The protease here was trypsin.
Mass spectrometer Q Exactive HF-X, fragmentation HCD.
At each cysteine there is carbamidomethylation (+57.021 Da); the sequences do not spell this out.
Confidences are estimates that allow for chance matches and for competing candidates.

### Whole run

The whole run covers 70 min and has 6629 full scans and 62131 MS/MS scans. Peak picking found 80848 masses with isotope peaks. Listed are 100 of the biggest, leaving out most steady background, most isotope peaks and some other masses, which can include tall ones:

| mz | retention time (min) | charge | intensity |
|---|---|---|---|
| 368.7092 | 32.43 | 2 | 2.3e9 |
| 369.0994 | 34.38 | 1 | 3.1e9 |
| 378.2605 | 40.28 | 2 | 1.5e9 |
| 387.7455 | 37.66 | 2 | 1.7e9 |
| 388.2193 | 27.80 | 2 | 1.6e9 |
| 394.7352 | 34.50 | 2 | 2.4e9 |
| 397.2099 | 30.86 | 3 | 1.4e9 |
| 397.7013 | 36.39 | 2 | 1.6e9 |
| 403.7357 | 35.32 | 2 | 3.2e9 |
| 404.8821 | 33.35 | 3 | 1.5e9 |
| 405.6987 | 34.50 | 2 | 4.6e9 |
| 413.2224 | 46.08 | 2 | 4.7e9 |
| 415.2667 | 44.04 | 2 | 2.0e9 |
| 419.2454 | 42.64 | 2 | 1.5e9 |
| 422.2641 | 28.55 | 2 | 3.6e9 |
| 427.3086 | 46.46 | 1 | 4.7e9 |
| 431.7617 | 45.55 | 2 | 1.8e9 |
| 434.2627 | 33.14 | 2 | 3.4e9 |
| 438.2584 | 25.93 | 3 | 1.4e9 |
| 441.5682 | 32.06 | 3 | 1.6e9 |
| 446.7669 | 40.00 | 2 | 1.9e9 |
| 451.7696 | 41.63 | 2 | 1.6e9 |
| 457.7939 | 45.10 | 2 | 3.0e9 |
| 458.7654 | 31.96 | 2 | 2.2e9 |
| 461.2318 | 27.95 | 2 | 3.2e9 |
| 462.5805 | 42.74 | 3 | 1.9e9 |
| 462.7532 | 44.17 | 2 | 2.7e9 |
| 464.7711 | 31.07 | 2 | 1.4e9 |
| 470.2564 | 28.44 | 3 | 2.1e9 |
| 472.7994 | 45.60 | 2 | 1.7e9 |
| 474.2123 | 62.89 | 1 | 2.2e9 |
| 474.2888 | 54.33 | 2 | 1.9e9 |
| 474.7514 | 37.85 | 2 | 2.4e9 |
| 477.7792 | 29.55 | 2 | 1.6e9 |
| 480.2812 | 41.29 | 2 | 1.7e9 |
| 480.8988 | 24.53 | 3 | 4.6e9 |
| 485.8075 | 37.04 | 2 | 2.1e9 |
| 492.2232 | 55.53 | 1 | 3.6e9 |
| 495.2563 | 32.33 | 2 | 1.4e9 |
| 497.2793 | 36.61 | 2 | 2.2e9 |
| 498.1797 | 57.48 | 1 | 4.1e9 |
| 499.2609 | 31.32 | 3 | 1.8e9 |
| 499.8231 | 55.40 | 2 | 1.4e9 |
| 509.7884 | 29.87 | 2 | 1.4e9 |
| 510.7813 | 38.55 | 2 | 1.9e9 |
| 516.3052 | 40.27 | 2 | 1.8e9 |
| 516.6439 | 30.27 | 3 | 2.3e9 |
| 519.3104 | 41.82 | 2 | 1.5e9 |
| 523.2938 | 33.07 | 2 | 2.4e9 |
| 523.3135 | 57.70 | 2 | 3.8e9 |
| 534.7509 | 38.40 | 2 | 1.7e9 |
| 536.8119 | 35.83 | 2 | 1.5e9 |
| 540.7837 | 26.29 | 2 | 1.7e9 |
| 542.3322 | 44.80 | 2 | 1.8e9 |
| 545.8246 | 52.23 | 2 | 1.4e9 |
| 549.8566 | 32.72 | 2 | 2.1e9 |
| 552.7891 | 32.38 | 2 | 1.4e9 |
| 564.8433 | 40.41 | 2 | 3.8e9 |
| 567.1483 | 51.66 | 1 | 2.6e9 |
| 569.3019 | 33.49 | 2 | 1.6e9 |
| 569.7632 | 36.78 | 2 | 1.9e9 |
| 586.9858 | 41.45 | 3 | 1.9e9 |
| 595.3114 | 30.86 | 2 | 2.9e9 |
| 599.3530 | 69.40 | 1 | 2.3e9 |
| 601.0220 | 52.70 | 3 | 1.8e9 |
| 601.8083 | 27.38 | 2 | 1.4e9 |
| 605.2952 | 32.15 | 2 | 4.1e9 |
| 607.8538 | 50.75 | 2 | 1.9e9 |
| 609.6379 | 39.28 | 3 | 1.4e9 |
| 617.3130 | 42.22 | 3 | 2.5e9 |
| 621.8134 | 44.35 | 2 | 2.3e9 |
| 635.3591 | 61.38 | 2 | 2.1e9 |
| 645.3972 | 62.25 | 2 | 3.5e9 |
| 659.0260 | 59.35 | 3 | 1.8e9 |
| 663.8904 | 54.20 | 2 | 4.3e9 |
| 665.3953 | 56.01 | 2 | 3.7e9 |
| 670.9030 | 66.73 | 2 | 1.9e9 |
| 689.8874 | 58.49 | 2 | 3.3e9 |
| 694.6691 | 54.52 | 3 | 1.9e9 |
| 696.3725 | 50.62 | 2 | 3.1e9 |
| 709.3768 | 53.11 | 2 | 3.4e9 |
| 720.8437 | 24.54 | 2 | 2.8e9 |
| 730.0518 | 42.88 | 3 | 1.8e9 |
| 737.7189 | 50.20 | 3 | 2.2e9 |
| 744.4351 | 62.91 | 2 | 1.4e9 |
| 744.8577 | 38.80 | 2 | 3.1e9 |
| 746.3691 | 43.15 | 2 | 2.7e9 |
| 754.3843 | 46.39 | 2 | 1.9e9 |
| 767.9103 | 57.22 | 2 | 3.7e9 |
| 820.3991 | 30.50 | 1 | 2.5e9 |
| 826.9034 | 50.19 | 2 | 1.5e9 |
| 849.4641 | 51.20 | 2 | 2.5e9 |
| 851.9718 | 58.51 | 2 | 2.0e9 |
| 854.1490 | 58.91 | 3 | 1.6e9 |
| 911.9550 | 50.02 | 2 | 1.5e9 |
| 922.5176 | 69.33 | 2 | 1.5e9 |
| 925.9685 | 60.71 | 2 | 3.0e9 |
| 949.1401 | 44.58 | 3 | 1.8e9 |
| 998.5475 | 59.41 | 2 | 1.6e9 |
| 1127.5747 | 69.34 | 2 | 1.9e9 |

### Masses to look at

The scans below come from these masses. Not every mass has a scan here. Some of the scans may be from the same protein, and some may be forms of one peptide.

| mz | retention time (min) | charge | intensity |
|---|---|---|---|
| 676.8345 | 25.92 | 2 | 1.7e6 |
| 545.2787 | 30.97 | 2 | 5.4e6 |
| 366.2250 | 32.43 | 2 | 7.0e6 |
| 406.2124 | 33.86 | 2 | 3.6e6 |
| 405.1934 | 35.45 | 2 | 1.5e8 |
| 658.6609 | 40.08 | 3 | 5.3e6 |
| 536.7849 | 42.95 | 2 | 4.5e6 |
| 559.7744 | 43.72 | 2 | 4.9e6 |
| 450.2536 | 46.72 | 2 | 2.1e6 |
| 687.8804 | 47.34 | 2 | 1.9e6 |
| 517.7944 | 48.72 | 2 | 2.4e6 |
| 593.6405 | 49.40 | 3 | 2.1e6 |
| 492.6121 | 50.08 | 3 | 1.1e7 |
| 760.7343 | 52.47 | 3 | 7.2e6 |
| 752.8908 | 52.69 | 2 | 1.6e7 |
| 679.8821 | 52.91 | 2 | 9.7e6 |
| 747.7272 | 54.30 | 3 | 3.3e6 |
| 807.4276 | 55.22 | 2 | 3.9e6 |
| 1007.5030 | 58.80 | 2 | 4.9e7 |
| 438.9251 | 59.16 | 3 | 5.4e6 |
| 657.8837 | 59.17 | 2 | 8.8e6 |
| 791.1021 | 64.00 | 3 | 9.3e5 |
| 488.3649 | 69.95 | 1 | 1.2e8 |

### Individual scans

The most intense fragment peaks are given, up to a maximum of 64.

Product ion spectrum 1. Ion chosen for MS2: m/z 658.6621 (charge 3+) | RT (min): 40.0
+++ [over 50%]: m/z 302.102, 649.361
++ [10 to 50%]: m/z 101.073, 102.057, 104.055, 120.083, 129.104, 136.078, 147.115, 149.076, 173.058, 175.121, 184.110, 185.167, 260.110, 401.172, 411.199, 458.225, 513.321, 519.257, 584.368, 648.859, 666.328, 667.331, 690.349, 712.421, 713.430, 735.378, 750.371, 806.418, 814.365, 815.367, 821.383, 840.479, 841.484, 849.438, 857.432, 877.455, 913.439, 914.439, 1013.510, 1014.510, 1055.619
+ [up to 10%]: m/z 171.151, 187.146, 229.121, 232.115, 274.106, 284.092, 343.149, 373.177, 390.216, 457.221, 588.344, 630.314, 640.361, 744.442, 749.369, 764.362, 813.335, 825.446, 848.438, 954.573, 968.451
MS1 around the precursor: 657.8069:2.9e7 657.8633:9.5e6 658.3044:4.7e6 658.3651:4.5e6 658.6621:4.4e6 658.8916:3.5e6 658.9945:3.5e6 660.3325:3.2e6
Match: none found

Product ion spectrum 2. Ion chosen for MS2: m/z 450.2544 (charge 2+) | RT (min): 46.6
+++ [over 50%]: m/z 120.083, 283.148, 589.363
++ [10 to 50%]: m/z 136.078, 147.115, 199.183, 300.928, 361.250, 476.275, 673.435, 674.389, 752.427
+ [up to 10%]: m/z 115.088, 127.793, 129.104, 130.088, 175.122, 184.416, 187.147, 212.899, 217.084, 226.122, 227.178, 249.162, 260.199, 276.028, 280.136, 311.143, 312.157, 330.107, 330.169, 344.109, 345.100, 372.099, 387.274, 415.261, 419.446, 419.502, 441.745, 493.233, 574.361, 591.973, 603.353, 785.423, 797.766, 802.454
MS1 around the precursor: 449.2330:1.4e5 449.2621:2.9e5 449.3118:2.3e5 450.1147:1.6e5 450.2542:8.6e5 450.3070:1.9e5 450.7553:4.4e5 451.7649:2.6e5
Match: FYIDTLK - 0.99
Identified fragments: y1 = 147.115, y2 = 260.199, y3 = 361.250, y4 = 476.275, y5 = 589.363, y6 = 752.427, b2 = 311.143, y1-18 = 129.104, y1-17 = 130.088, a2 = 283.148, precursor-17^2 = 441.745, internal-DT = 217.084, internal-IDT = 330.169, internal-YIDT = 493.233, imm. F = 120.083, imm. Y = 136.078

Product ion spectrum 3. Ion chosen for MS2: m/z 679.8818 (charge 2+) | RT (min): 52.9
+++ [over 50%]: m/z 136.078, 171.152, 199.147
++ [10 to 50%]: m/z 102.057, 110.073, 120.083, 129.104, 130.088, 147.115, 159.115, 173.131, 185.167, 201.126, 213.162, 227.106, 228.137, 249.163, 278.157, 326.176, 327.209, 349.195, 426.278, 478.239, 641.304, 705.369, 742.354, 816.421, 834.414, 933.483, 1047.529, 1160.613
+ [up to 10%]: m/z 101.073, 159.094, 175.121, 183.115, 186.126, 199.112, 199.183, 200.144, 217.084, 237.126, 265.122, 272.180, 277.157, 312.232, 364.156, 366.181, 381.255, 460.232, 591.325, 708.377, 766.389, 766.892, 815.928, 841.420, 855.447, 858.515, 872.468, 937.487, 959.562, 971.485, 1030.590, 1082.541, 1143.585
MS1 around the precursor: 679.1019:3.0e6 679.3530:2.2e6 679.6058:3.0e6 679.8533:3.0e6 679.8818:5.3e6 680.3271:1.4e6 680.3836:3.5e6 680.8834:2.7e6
Match: VVLNVENLEAMK - 0.99
Identified fragments: y1 = 147.115, y2 = 278.157, y3 = 349.195, y4 = 478.239, y5 = 591.325, y6 = 705.369, y7 = 834.414, y8 = 933.483, y9 = 1047.529, y10 = 1160.613, b2 = 199.147, b3 = 312.232, b4 = 426.278, y1-18 = 129.104, y1-17 = 130.088, y4-18 = 460.232, y10-17 = 1143.585, a2 = 171.152, internal-VL-28 = 185.167, internal-VL = 213.162, internal-LN = 228.137, internal-VLN = 327.209, imm. E = 102.057

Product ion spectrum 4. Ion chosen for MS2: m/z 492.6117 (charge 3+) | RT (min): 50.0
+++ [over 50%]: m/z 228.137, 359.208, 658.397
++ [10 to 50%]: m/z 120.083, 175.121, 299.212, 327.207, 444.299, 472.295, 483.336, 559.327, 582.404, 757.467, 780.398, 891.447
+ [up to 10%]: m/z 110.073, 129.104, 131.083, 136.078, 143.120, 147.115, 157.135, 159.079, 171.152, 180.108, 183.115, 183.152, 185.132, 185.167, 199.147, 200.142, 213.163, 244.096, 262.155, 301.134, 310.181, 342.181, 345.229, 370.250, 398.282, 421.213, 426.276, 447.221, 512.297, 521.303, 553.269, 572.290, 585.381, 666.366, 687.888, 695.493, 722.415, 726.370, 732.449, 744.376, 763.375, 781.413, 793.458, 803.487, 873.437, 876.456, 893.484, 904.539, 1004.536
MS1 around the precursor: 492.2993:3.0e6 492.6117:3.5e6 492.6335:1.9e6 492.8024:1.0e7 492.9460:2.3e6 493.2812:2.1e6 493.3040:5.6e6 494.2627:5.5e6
Match: TGLYHTAFLLPSR - 0.99
Identified fragments: y1 = 175.121, y2 = 262.155, y3 = 359.208, y3^2 = 180.108, y4 = 472.295, y5 = 585.381, y6 = 732.449, y7 = 803.487, y8 = 904.539, y9^2 = 521.303, y12^2 = 687.888, b2 = 159.079, b5 = 572.290, b7 = 744.376, b8 = 891.447, b9 = 1004.536, y3-17 = 342.181, y4-17^2 = 228.137, y9-18^2 = 512.297, b7-18 = 726.370, b8-18 = 873.437, a2 = 131.083, imm. H = 110.073, imm. F = 120.083, imm. Y = 136.078
Apparently also in the isolation window: GGLVVDVGIR [z=2] - b4 = 327.207, y3 = 345.229, b5 = 426.276, y4 = 444.299, y5 = 559.327, y6 = 658.397, y7 = 757.467

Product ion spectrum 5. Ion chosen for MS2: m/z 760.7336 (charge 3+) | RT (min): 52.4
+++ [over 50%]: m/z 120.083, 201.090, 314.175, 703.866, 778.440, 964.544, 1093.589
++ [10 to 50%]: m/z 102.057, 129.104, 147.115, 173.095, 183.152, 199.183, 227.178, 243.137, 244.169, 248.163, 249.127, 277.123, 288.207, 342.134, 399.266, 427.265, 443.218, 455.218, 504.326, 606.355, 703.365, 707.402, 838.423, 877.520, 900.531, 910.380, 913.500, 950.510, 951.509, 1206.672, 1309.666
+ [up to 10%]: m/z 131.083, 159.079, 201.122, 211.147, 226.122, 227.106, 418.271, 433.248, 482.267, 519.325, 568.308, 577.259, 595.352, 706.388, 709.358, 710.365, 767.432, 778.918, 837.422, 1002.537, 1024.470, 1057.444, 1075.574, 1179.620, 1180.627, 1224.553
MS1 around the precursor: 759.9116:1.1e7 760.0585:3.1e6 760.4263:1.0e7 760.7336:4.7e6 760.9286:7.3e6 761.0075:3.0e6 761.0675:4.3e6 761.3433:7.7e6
Match: FEDNQLYINDKPVAEPFLK - 0.90
Identified fragments: y1 = 147.115, y4 = 504.326, y8 = 900.531, y13^2 = 767.432, y17^2 = 1002.537, b2 = 277.123, y1-18 = 129.104, a2 = 249.127, imm. E = 102.057, imm. F = 120.083
Apparently also in the isolation window: AELIESVATSTGLTK [z=2] - b2 = 201.090, y2 = 248.163, b3 = 314.175, y4 = 418.271, y5 = 519.325, y6 = 606.355, y7 = 707.402, y8 = 778.440, y10 = 964.544, y11 = 1093.589, y12 = 1206.672

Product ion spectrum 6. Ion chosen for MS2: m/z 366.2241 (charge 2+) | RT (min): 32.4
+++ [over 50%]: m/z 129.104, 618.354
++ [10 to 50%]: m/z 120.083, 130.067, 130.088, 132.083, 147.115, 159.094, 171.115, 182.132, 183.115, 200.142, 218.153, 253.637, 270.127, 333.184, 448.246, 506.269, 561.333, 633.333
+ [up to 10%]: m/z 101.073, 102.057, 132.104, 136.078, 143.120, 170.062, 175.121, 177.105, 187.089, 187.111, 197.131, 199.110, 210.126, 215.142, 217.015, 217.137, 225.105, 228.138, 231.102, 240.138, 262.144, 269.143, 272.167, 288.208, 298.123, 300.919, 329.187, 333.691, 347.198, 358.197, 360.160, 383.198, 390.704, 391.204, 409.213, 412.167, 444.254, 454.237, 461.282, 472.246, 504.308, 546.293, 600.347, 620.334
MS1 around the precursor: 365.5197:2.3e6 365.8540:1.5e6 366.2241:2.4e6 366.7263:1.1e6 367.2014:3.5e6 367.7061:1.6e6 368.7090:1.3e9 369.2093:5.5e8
Match: IGLTEAK - 0.95
Identified fragments: y1 = 147.115, y2 = 218.153, y3 = 347.198, y4 = 448.246, y5 = 561.333, y6 = 618.354, b2 = 171.115, y1-18 = 129.104, y1-17 = 130.088, y2-18 = 200.142, y3-18 = 329.187, y5-18^2 = 272.167, y6-18 = 600.347, a2 = 143.120, imm. E = 102.057

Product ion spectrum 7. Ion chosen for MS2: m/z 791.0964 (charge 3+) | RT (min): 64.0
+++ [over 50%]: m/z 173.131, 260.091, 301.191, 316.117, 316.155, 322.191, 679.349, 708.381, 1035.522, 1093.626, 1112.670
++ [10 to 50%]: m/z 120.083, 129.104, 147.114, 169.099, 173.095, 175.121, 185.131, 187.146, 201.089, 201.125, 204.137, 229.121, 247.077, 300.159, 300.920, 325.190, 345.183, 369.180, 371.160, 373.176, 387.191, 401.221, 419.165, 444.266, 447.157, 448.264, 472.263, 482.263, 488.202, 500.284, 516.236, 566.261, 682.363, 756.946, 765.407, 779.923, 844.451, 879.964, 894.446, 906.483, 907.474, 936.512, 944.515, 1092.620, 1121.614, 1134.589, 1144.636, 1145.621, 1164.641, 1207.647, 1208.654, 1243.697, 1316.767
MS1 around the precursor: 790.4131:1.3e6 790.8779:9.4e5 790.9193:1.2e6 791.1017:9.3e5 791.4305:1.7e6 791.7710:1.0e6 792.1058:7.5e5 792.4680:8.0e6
Match: SLDALLAESDIVSIHVPYFPGK - 0.90
Identified fragments: y1 = 147.114, y2 = 204.137, y3 = 301.191, y4 = 448.264, y6 = 708.381, y8 = 944.515, y10 = 1144.636, y11 = 1243.697, y14^2 = 779.923, y15^2 = 844.451, y16^2 = 879.964, y17^2 = 936.512, b2 = 201.125, b3 = 316.155, b4 = 387.191, b5 = 500.284, y1-18 = 129.104, b4-18 = 369.180, b5-18 = 482.263, a2 = 173.131, internal-LDA = 300.159, imm. F = 120.083
Apparently also in the isolation window: AEDMVENIIEDFR [z=2] - y1 = 175.121, b2 = 201.089, b3 = 316.117, y2 = 322.191, b4 = 447.157, y4 = 566.261, y5 = 679.349, y7 = 906.483, y8 = 1035.522, y9 = 1134.589

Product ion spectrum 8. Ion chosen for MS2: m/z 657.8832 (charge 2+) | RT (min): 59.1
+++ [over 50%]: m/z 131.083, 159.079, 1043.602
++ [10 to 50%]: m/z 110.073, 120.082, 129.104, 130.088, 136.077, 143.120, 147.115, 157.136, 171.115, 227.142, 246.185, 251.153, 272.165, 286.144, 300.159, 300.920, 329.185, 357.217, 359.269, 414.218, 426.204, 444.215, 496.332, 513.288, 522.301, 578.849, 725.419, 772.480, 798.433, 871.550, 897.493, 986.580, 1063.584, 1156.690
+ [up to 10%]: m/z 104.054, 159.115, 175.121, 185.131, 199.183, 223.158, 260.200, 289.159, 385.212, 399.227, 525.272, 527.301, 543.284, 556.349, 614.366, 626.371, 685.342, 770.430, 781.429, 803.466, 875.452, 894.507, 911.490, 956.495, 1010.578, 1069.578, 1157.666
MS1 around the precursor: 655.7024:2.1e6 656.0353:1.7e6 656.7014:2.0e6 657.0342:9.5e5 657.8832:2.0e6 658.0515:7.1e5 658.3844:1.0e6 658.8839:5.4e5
Match: SALGDVLYHLVK - 0.99
Identified fragments: y1 = 147.115, y2 = 246.185, y3 = 359.269, y4 = 496.332, y6 = 772.480, y7 = 871.550, y8 = 986.580, y9 = 1043.602, y9^2 = 522.301, y10 = 1156.690, y10^2 = 578.849, y11^2 = 614.366, b2 = 159.079, b3 = 272.165, b4 = 329.185, b5 = 444.215, b6 = 543.284, b9 = 956.495, b10 = 1069.578, y1-18 = 129.104, y1-17 = 130.088, b5-18 = 426.204, b6-18 = 525.272, a2 = 131.083, internal-LG-28 = 143.120, internal-AL-28 = 157.136, internal-LG = 171.115, internal-AL = 185.131, internal-HL-28 = 223.158, internal-HL = 251.153, internal-LGD = 286.144, internal-LGDV = 385.212, internal-LYH = 414.218, internal-VLYH = 513.288, internal-LYHL = 527.301, imm. H = 110.073, imm. Y = 136.077

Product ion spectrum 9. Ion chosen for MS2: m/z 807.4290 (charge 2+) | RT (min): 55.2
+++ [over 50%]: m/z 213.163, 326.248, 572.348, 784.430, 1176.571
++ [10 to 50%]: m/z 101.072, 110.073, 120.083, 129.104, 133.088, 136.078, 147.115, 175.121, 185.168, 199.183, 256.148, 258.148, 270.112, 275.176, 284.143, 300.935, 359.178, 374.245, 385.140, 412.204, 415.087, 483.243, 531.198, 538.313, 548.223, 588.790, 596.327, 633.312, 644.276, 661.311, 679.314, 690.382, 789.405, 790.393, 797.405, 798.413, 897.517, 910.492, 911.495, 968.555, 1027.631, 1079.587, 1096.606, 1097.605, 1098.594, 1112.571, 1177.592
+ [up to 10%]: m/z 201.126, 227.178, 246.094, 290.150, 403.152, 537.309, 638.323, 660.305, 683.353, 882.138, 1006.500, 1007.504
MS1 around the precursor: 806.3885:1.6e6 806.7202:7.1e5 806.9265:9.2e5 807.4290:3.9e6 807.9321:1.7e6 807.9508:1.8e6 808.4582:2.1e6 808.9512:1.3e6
Match: FSPWQALPDPTVQK - 0.99
Identified fragments: y1 = 147.115, y2 = 275.176, y3 = 374.245, y5 = 572.348, y7 = 784.430, y8 = 897.517, y9 = 968.555, y10 = 1096.606, y12^2 = 690.382, y1-18 = 129.104, y2-17 = 258.148, y10-17 = 1079.587, internal-PWQ = 412.204, internal-PWQA = 483.243, internal-PWQAL = 596.327, internal-PDPTVQ = 638.323, imm. Q = 101.072, imm. F = 120.083

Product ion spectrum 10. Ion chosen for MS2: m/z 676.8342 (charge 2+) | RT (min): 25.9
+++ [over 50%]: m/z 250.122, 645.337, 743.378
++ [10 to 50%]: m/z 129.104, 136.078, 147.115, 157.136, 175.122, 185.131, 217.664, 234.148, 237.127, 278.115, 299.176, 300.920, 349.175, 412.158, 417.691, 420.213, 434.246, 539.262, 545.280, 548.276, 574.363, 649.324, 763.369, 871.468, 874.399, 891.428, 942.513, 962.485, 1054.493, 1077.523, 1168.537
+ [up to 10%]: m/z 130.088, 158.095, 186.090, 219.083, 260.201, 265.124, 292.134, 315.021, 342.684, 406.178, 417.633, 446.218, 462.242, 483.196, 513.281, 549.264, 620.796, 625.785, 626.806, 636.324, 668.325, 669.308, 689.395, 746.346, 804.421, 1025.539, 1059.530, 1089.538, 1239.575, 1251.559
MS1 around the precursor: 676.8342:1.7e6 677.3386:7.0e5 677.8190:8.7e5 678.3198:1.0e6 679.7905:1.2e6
Match: LANYQNTQADSK - 0.99
Identified fragments: y1 = 147.115, y2 = 234.148, y3 = 349.175, y4 = 420.213, y5 = 548.276, y6 = 649.324, y7 = 763.369, y8 = 891.428, y8^2 = 446.218, y9 = 1054.493, y10 = 1168.537, y11 = 1239.575, b2 = 185.131, b3 = 299.176, b4 = 462.242, y1-18 = 129.104, y1-17 = 130.088, y7-17 = 746.346, y8-17 = 874.399, a2 = 157.136, a4 = 434.246, precursor-17^2 = 668.325, internal-NYQ = 406.178, imm. Y = 136.078

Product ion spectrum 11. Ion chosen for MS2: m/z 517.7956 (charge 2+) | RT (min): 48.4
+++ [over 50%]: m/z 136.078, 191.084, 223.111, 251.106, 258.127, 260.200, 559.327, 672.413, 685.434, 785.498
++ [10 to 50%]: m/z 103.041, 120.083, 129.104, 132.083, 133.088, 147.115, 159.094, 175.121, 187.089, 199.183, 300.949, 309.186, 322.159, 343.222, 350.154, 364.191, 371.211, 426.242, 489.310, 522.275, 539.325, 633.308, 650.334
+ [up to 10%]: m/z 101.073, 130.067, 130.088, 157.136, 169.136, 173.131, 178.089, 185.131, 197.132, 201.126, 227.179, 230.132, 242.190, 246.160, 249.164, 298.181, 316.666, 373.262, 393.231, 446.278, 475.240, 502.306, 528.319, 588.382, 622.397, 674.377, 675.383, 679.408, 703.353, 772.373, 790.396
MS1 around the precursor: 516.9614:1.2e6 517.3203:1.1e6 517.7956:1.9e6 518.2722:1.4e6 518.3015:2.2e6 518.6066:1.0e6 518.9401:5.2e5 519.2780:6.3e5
Match: YWPVTQLK - 0.99
Identified fragments: y1 = 147.115, y2 = 260.200, y4 = 489.310, y5 = 588.382, y6 = 685.434, y6^2 = 343.222, b2 = 350.154, y1-18 = 129.104, y1-17 = 130.088, y2-18 = 242.190, a2 = 322.159, internal-PVT = 298.181, internal-PVTQ = 426.242, internal-PVTQL = 539.325, imm. Q = 101.073, imm. Y = 136.078, imm. W = 159.094
Apparently also in the isolation window: SYLIGEVVR [z=2] - y1 = 175.121, b2 = 251.106, b3 = 364.191, y3 = 373.262, y4 = 502.306, y5 = 559.327, y6 = 672.413, y7 = 785.498

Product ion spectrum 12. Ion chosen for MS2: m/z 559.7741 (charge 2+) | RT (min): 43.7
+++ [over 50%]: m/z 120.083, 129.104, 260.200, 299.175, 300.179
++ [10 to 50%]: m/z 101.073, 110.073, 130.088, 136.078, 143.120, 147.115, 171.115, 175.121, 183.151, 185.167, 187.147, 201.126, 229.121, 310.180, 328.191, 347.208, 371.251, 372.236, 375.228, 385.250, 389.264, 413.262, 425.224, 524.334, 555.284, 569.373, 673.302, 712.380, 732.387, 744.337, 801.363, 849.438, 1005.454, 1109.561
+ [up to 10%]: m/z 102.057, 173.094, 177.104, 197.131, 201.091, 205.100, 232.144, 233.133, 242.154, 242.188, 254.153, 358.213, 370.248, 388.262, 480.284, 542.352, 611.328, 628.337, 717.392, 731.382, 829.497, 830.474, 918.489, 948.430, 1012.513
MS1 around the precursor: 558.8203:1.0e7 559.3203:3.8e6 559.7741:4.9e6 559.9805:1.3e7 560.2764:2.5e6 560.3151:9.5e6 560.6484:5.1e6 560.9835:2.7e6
Match: LGFGAGYYDR - 0.50; or IGFGAGYYDR - 0.50
Identified fragments for the first candidate: y1 = 175.121, y5 = 673.302, y6 = 744.337, y7 = 801.363, y8 = 948.430, y9 = 1005.454, b2 = 171.115, a2 = 143.120, imm. F = 120.083, imm. Y = 136.078
Apparently also in the isolation window: KVEVLPYHTMGLYK [z=3] - y1 = 147.115, y2 = 310.180, y4 = 480.284, b5 = 569.373, y5 = 611.328, y6 = 712.380, b7 = 829.497, y7 = 849.438, y9 = 1109.561

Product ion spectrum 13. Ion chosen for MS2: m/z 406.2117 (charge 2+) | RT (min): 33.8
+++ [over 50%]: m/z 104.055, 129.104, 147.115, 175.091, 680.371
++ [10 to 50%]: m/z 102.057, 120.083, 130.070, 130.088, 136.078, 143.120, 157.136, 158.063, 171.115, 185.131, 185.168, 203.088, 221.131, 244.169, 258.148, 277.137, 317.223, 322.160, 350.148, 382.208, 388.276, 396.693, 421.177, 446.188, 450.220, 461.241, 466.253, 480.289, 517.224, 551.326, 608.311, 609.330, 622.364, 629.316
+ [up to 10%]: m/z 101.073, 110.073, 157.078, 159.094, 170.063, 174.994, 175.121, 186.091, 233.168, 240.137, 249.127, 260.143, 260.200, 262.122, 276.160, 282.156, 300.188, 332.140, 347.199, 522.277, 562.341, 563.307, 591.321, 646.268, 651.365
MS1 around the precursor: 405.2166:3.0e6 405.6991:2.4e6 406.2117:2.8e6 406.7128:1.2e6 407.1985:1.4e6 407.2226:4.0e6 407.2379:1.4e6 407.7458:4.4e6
Match: MAEYGIK - 0.99
Identified fragments: y1 = 147.115, y2 = 260.200, y3 = 317.223, y4 = 480.289, y5 = 609.330, y6 = 680.371, b2 = 203.088, y1-18 = 129.104, y1-17 = 130.088, y5-18 = 591.321, a2 = 175.091, internal-GI-28 = 143.120, internal-GI = 171.115, internal-AEYG = 421.177, imm. E = 102.057, imm. M = 104.055, imm. Y = 136.078

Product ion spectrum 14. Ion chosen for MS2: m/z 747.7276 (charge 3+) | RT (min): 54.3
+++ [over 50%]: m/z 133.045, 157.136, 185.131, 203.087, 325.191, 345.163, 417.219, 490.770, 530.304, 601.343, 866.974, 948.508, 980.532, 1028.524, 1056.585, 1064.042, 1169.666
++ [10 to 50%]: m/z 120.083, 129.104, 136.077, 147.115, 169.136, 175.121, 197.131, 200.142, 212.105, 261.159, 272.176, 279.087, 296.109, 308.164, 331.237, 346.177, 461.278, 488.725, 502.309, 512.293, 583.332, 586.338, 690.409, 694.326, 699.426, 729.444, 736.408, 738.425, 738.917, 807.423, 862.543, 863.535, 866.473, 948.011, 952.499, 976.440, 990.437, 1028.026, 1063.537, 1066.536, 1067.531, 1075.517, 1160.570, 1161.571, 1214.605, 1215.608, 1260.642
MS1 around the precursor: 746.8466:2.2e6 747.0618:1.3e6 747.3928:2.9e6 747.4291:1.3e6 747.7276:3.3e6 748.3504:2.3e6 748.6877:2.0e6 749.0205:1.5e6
Match: IACYGVRPNEVPFFQSLNK as its M+2 isotope - 0.99
Identified fragments: y1 = 147.115, y2 = 261.159, y4 = 461.278, y6 = 736.408, y8 = 980.532, y8^2 = 490.770, y15^2 = 866.473, y16^2 = 948.011, y17^2 = 1028.026, y18^2 = 1063.537, b2 = 185.131, b3 = 345.163, b10 = 1160.570, y1-18 = 129.104, a2 = 157.136, imm. F = 120.083, imm. C(cam) = 133.045, imm. Y = 136.077, y15^2 13C = 866.974, y16^2 13C = 948.508, y17^2 13C = 1028.524, y18^2 13C = 1064.042, b10 13C = 1161.571

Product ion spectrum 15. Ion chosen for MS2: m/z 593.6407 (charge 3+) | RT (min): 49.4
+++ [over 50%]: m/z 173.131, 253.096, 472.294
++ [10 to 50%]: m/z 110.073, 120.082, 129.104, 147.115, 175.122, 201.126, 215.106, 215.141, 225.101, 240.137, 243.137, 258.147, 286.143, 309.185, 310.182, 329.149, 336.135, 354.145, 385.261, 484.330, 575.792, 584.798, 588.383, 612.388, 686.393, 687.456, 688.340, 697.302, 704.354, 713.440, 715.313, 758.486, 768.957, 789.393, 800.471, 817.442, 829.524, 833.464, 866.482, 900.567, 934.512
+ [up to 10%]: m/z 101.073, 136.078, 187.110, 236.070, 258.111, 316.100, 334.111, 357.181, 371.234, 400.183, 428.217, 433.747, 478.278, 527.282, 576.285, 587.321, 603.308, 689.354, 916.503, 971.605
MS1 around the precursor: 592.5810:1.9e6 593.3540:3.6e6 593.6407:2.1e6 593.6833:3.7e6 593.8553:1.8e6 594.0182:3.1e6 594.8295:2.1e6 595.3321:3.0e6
Match: TVGFNHIDLEAAAEYK as its M+1 isotope - 0.30
Identified fragments: y1 = 147.115, y2 = 310.182, y14^2 = 789.393, b2 = 201.126, b3 = 258.147, y1-18 = 129.104, b3-18 = 240.137, a2 = 173.131, imm. H = 110.073, imm. F = 120.082, imm. Y = 136.078

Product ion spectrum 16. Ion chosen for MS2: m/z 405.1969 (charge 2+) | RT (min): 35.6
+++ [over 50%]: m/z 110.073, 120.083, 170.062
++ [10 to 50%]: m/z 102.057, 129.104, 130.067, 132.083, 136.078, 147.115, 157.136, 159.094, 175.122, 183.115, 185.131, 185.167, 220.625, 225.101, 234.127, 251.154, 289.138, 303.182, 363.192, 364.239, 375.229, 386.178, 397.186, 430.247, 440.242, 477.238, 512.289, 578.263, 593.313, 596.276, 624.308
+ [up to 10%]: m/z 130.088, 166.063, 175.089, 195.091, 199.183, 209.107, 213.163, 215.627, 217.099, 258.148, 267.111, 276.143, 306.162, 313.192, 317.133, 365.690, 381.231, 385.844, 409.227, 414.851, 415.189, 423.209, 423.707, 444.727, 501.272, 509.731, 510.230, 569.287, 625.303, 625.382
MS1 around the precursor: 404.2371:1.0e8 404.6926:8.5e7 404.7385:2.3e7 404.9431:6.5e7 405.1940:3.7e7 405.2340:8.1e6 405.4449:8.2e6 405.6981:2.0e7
Match: none found

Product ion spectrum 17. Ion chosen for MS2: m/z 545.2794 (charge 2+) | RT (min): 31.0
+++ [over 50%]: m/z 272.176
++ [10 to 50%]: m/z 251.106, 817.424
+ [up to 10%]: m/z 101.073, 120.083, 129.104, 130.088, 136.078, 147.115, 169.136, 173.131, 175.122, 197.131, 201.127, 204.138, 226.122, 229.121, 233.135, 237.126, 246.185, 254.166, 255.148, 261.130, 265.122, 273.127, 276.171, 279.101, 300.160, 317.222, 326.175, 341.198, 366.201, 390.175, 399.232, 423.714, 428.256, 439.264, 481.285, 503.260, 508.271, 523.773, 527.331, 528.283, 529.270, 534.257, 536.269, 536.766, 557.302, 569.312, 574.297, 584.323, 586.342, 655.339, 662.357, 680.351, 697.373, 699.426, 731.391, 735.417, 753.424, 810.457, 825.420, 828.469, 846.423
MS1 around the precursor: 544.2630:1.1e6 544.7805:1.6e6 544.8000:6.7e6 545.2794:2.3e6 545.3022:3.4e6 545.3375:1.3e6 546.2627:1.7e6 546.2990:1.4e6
Match: DYLQGEHVK as its M+1 isotope - 0.80
Identified fragments: y1 = 147.115, y2 = 246.185, y5 = 569.312, y6 = 697.373, y7 = 810.457, b2 = 279.101, y1-18 = 129.104, y1-17 = 130.088, y6-17 = 680.351, a2 = 251.106, precursor-17^2 = 536.269, imm. Q = 101.073, imm. Y = 136.078, precursor-17^2 13C = 536.766
Apparently also in the isolation window: M[Oxidation]IEIAKDPR [z=2] - y1 = 175.122, b2 = 261.130, y2 = 272.176, b3 = 390.175, b4 = 503.260, b5 = 574.297, y5 = 586.342, y6 = 699.426, b7 = 817.424, y7 = 828.469

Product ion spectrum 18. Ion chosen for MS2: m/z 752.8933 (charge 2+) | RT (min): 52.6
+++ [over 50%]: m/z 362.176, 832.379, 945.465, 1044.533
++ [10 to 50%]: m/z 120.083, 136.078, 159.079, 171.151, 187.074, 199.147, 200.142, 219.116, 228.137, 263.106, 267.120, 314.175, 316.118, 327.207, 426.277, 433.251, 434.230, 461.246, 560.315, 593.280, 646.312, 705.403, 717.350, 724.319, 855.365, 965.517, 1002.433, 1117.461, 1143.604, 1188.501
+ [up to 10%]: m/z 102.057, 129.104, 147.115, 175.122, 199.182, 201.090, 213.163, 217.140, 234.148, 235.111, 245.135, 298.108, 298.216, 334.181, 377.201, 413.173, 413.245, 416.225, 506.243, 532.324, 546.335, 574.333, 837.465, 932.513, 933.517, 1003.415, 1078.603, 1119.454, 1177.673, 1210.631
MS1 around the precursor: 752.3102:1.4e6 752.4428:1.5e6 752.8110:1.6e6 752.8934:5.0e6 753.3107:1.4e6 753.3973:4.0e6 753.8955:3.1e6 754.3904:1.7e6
Match: FDVVVLDAPDAESK - 0.99
Identified fragments: y1 = 147.115, y2 = 234.148, y4 = 434.230, y6 = 646.312, y7 = 717.350, y8 = 832.379, y9 = 945.465, y10 = 1044.533, y11 = 1143.604, b2 = 263.106, b3 = 362.176, b4 = 461.246, b5 = 560.315, y1-18 = 129.104, a2 = 235.111, a3 = 334.181, a4 = 433.251, internal-DA-28 = 159.079, internal-VV-28 = 171.151, internal-DA = 187.074, internal-VV = 199.147, internal-AE = 201.090, internal-VL = 213.163, internal-DAE-18 = 298.108, internal-VVV = 298.216, internal-DVV = 314.175, internal-DAE = 316.118, internal-PDAE = 413.173, internal-DVVV = 413.245, imm. E = 102.057, imm. F = 120.083

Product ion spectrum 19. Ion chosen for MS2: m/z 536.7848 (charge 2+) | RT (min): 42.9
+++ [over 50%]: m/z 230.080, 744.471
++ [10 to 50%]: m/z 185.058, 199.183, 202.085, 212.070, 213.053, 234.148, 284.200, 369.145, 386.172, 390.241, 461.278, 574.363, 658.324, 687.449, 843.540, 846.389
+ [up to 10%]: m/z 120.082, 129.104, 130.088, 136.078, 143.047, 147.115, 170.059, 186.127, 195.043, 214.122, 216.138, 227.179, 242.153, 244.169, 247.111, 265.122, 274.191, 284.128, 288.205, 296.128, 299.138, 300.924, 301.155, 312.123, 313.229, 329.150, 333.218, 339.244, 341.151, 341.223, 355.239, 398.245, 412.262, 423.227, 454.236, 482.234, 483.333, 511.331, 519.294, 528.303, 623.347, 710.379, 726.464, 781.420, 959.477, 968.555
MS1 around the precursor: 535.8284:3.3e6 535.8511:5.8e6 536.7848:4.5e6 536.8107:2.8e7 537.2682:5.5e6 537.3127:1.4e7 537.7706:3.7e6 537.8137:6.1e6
Match: IIGMPGDDVR - 0.90
Identified fragments: y2 = 274.191, y6 = 658.324, y8 = 846.389, y9 = 959.477, b2 = 227.179, b3 = 284.200, a2 = 199.183
Apparently also in the isolation window: DNVGIIAGVSK [z=2] - y1 = 147.115, b2 = 230.080, y2 = 234.148, b3 = 329.150, y3 = 333.218, b4 = 386.172, y4 = 390.241, y5 = 461.278, y6 = 574.363, y7 = 687.449, y8 = 744.471, y9 = 843.540

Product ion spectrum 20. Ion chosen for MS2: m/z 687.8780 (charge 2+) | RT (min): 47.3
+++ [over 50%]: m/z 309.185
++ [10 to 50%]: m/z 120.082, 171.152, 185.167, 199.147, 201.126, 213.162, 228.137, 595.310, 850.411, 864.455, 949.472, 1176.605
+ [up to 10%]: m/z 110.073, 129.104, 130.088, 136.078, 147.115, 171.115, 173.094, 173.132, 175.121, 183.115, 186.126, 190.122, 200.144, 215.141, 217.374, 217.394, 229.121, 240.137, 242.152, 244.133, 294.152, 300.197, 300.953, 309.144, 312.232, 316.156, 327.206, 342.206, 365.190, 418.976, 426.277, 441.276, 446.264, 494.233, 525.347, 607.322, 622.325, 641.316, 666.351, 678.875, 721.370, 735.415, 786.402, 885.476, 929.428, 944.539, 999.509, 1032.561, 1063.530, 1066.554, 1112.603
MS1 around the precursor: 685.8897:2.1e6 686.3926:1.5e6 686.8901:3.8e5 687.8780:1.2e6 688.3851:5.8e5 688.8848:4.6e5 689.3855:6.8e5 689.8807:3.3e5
Compared with scan 3, this peptide measures about 15.99 Da heavier. Recurring here: scan 3's b2, b3, b4 and y1. Moved by the same mass: scan 3's y2 to 294.152, y3 to 365.190, y4 to 494.233, y5 to 607.322, y6 to 721.370.
Match: VVLNVENLEAM[Oxidation]K - 0.99
Identified fragments: y1 = 147.115, y2 = 294.152, y3 = 365.190, y4 = 494.233, y5 = 607.322, y6 = 721.370, y7 = 850.411, y8 = 949.472, y9 = 1063.530, y10 = 1176.605, b2 = 199.147, b3 = 312.232, b4 = 426.277, b5 = 525.347, y1-18 = 129.104, y1-17 = 130.088, y8-64 = 885.476, y10-64 = 1112.603, a2 = 171.152, precursor-18^2 = 678.875, internal-VLN = 327.206

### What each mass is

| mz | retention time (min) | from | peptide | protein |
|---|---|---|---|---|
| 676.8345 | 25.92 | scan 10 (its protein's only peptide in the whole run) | LANYQNTQADSK | Uncharacterized protein (A0AAW9K479) (rests on one peptide) |
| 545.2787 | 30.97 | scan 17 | DYLQGEHVK as its M+1 isotope (uncertain) | Nucleotidyltransferase domain-containing protein (A0AAW9JY81), if the peptide is right |
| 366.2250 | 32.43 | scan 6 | IGLTEAK | 2-hydroxyacid dehydrogenase (A0AAW9JW46) |
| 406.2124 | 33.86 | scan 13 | MAEYGIK | 2-hydroxyacid dehydrogenase (A0AAW9JW46) |
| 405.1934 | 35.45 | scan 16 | no label | - |
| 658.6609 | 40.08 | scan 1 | no label | - |
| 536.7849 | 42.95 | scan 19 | IIGMPGDDVR | lepB |
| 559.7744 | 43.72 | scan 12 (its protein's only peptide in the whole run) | LGFGAGYYDR (I or L uncertain) | 5-formyltetrahydrofolate cyclo-ligase (A0AAW9K3C9) (rests on one peptide) |
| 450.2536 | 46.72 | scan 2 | FYIDTLK | VOC family protein (A0AAW9K0J5) |
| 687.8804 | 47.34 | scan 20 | VVLNVENLEAM[Oxidation]K | VOC family protein (A0AAW9K0J5) |
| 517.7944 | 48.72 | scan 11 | YWPVTQLK | lepB |
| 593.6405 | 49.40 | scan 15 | TVGFNHIDLEAAAEYK as its M+1 isotope (only a guess) | 2-hydroxyacid dehydrogenase (A0AAW9JW46), if the peptide is right |
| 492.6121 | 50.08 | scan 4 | TGLYHTAFLLPSR | VOC family protein (A0AAW9K0J5) |
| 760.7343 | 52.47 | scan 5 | FEDNQLYINDKPVAEPFLK | lepB |
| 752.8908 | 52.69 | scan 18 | FDVVVLDAPDAESK | lepB |
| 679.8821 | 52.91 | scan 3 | VVLNVENLEAMK | VOC family protein (A0AAW9K0J5) |
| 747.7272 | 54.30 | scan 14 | IACYGVRPNEVPFFQSLNK as its M+2 isotope | 2-hydroxyacid dehydrogenase (A0AAW9JW46) |
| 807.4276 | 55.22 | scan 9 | FSPWQALPDPTVQK | 2-hydroxyacid dehydrogenase (A0AAW9JW46) |
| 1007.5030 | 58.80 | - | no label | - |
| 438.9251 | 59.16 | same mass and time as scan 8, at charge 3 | SALGDVLYHLVK | VOC family protein (A0AAW9K0J5) |
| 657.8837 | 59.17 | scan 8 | SALGDVLYHLVK | VOC family protein (A0AAW9K0J5) |
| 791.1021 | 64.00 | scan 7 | SLDALLAESDIVSIHVPYFPGK | 2-hydroxyacid dehydrogenase (A0AAW9JW46) |
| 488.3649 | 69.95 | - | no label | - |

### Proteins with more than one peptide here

- Scans 2, 3, 4, 8 and 20: 4 peptides of VOC family protein (RAK27_01365, A0AAW9K0J5). These scans cover residues 13-24, 71-95 and 186-192 of its 286 residues.
- Scans 5, 11, 18 and 19: 4 peptides of Signal peptidase I (lepB, A0AAW9K224). These scans cover residues 57-70, 76-104 and 156-163 of its 165 residues.
- Scans 6, 7, 9, 13 and 14: 5 peptides of 2-hydroxyacid dehydrogenase (RAK27_14220, A0AAW9JW46). These scans cover residues 4-22, 64-70, 156-162, 190-211 and 272-285 of its 337 residues. Scan 15 may belong here too.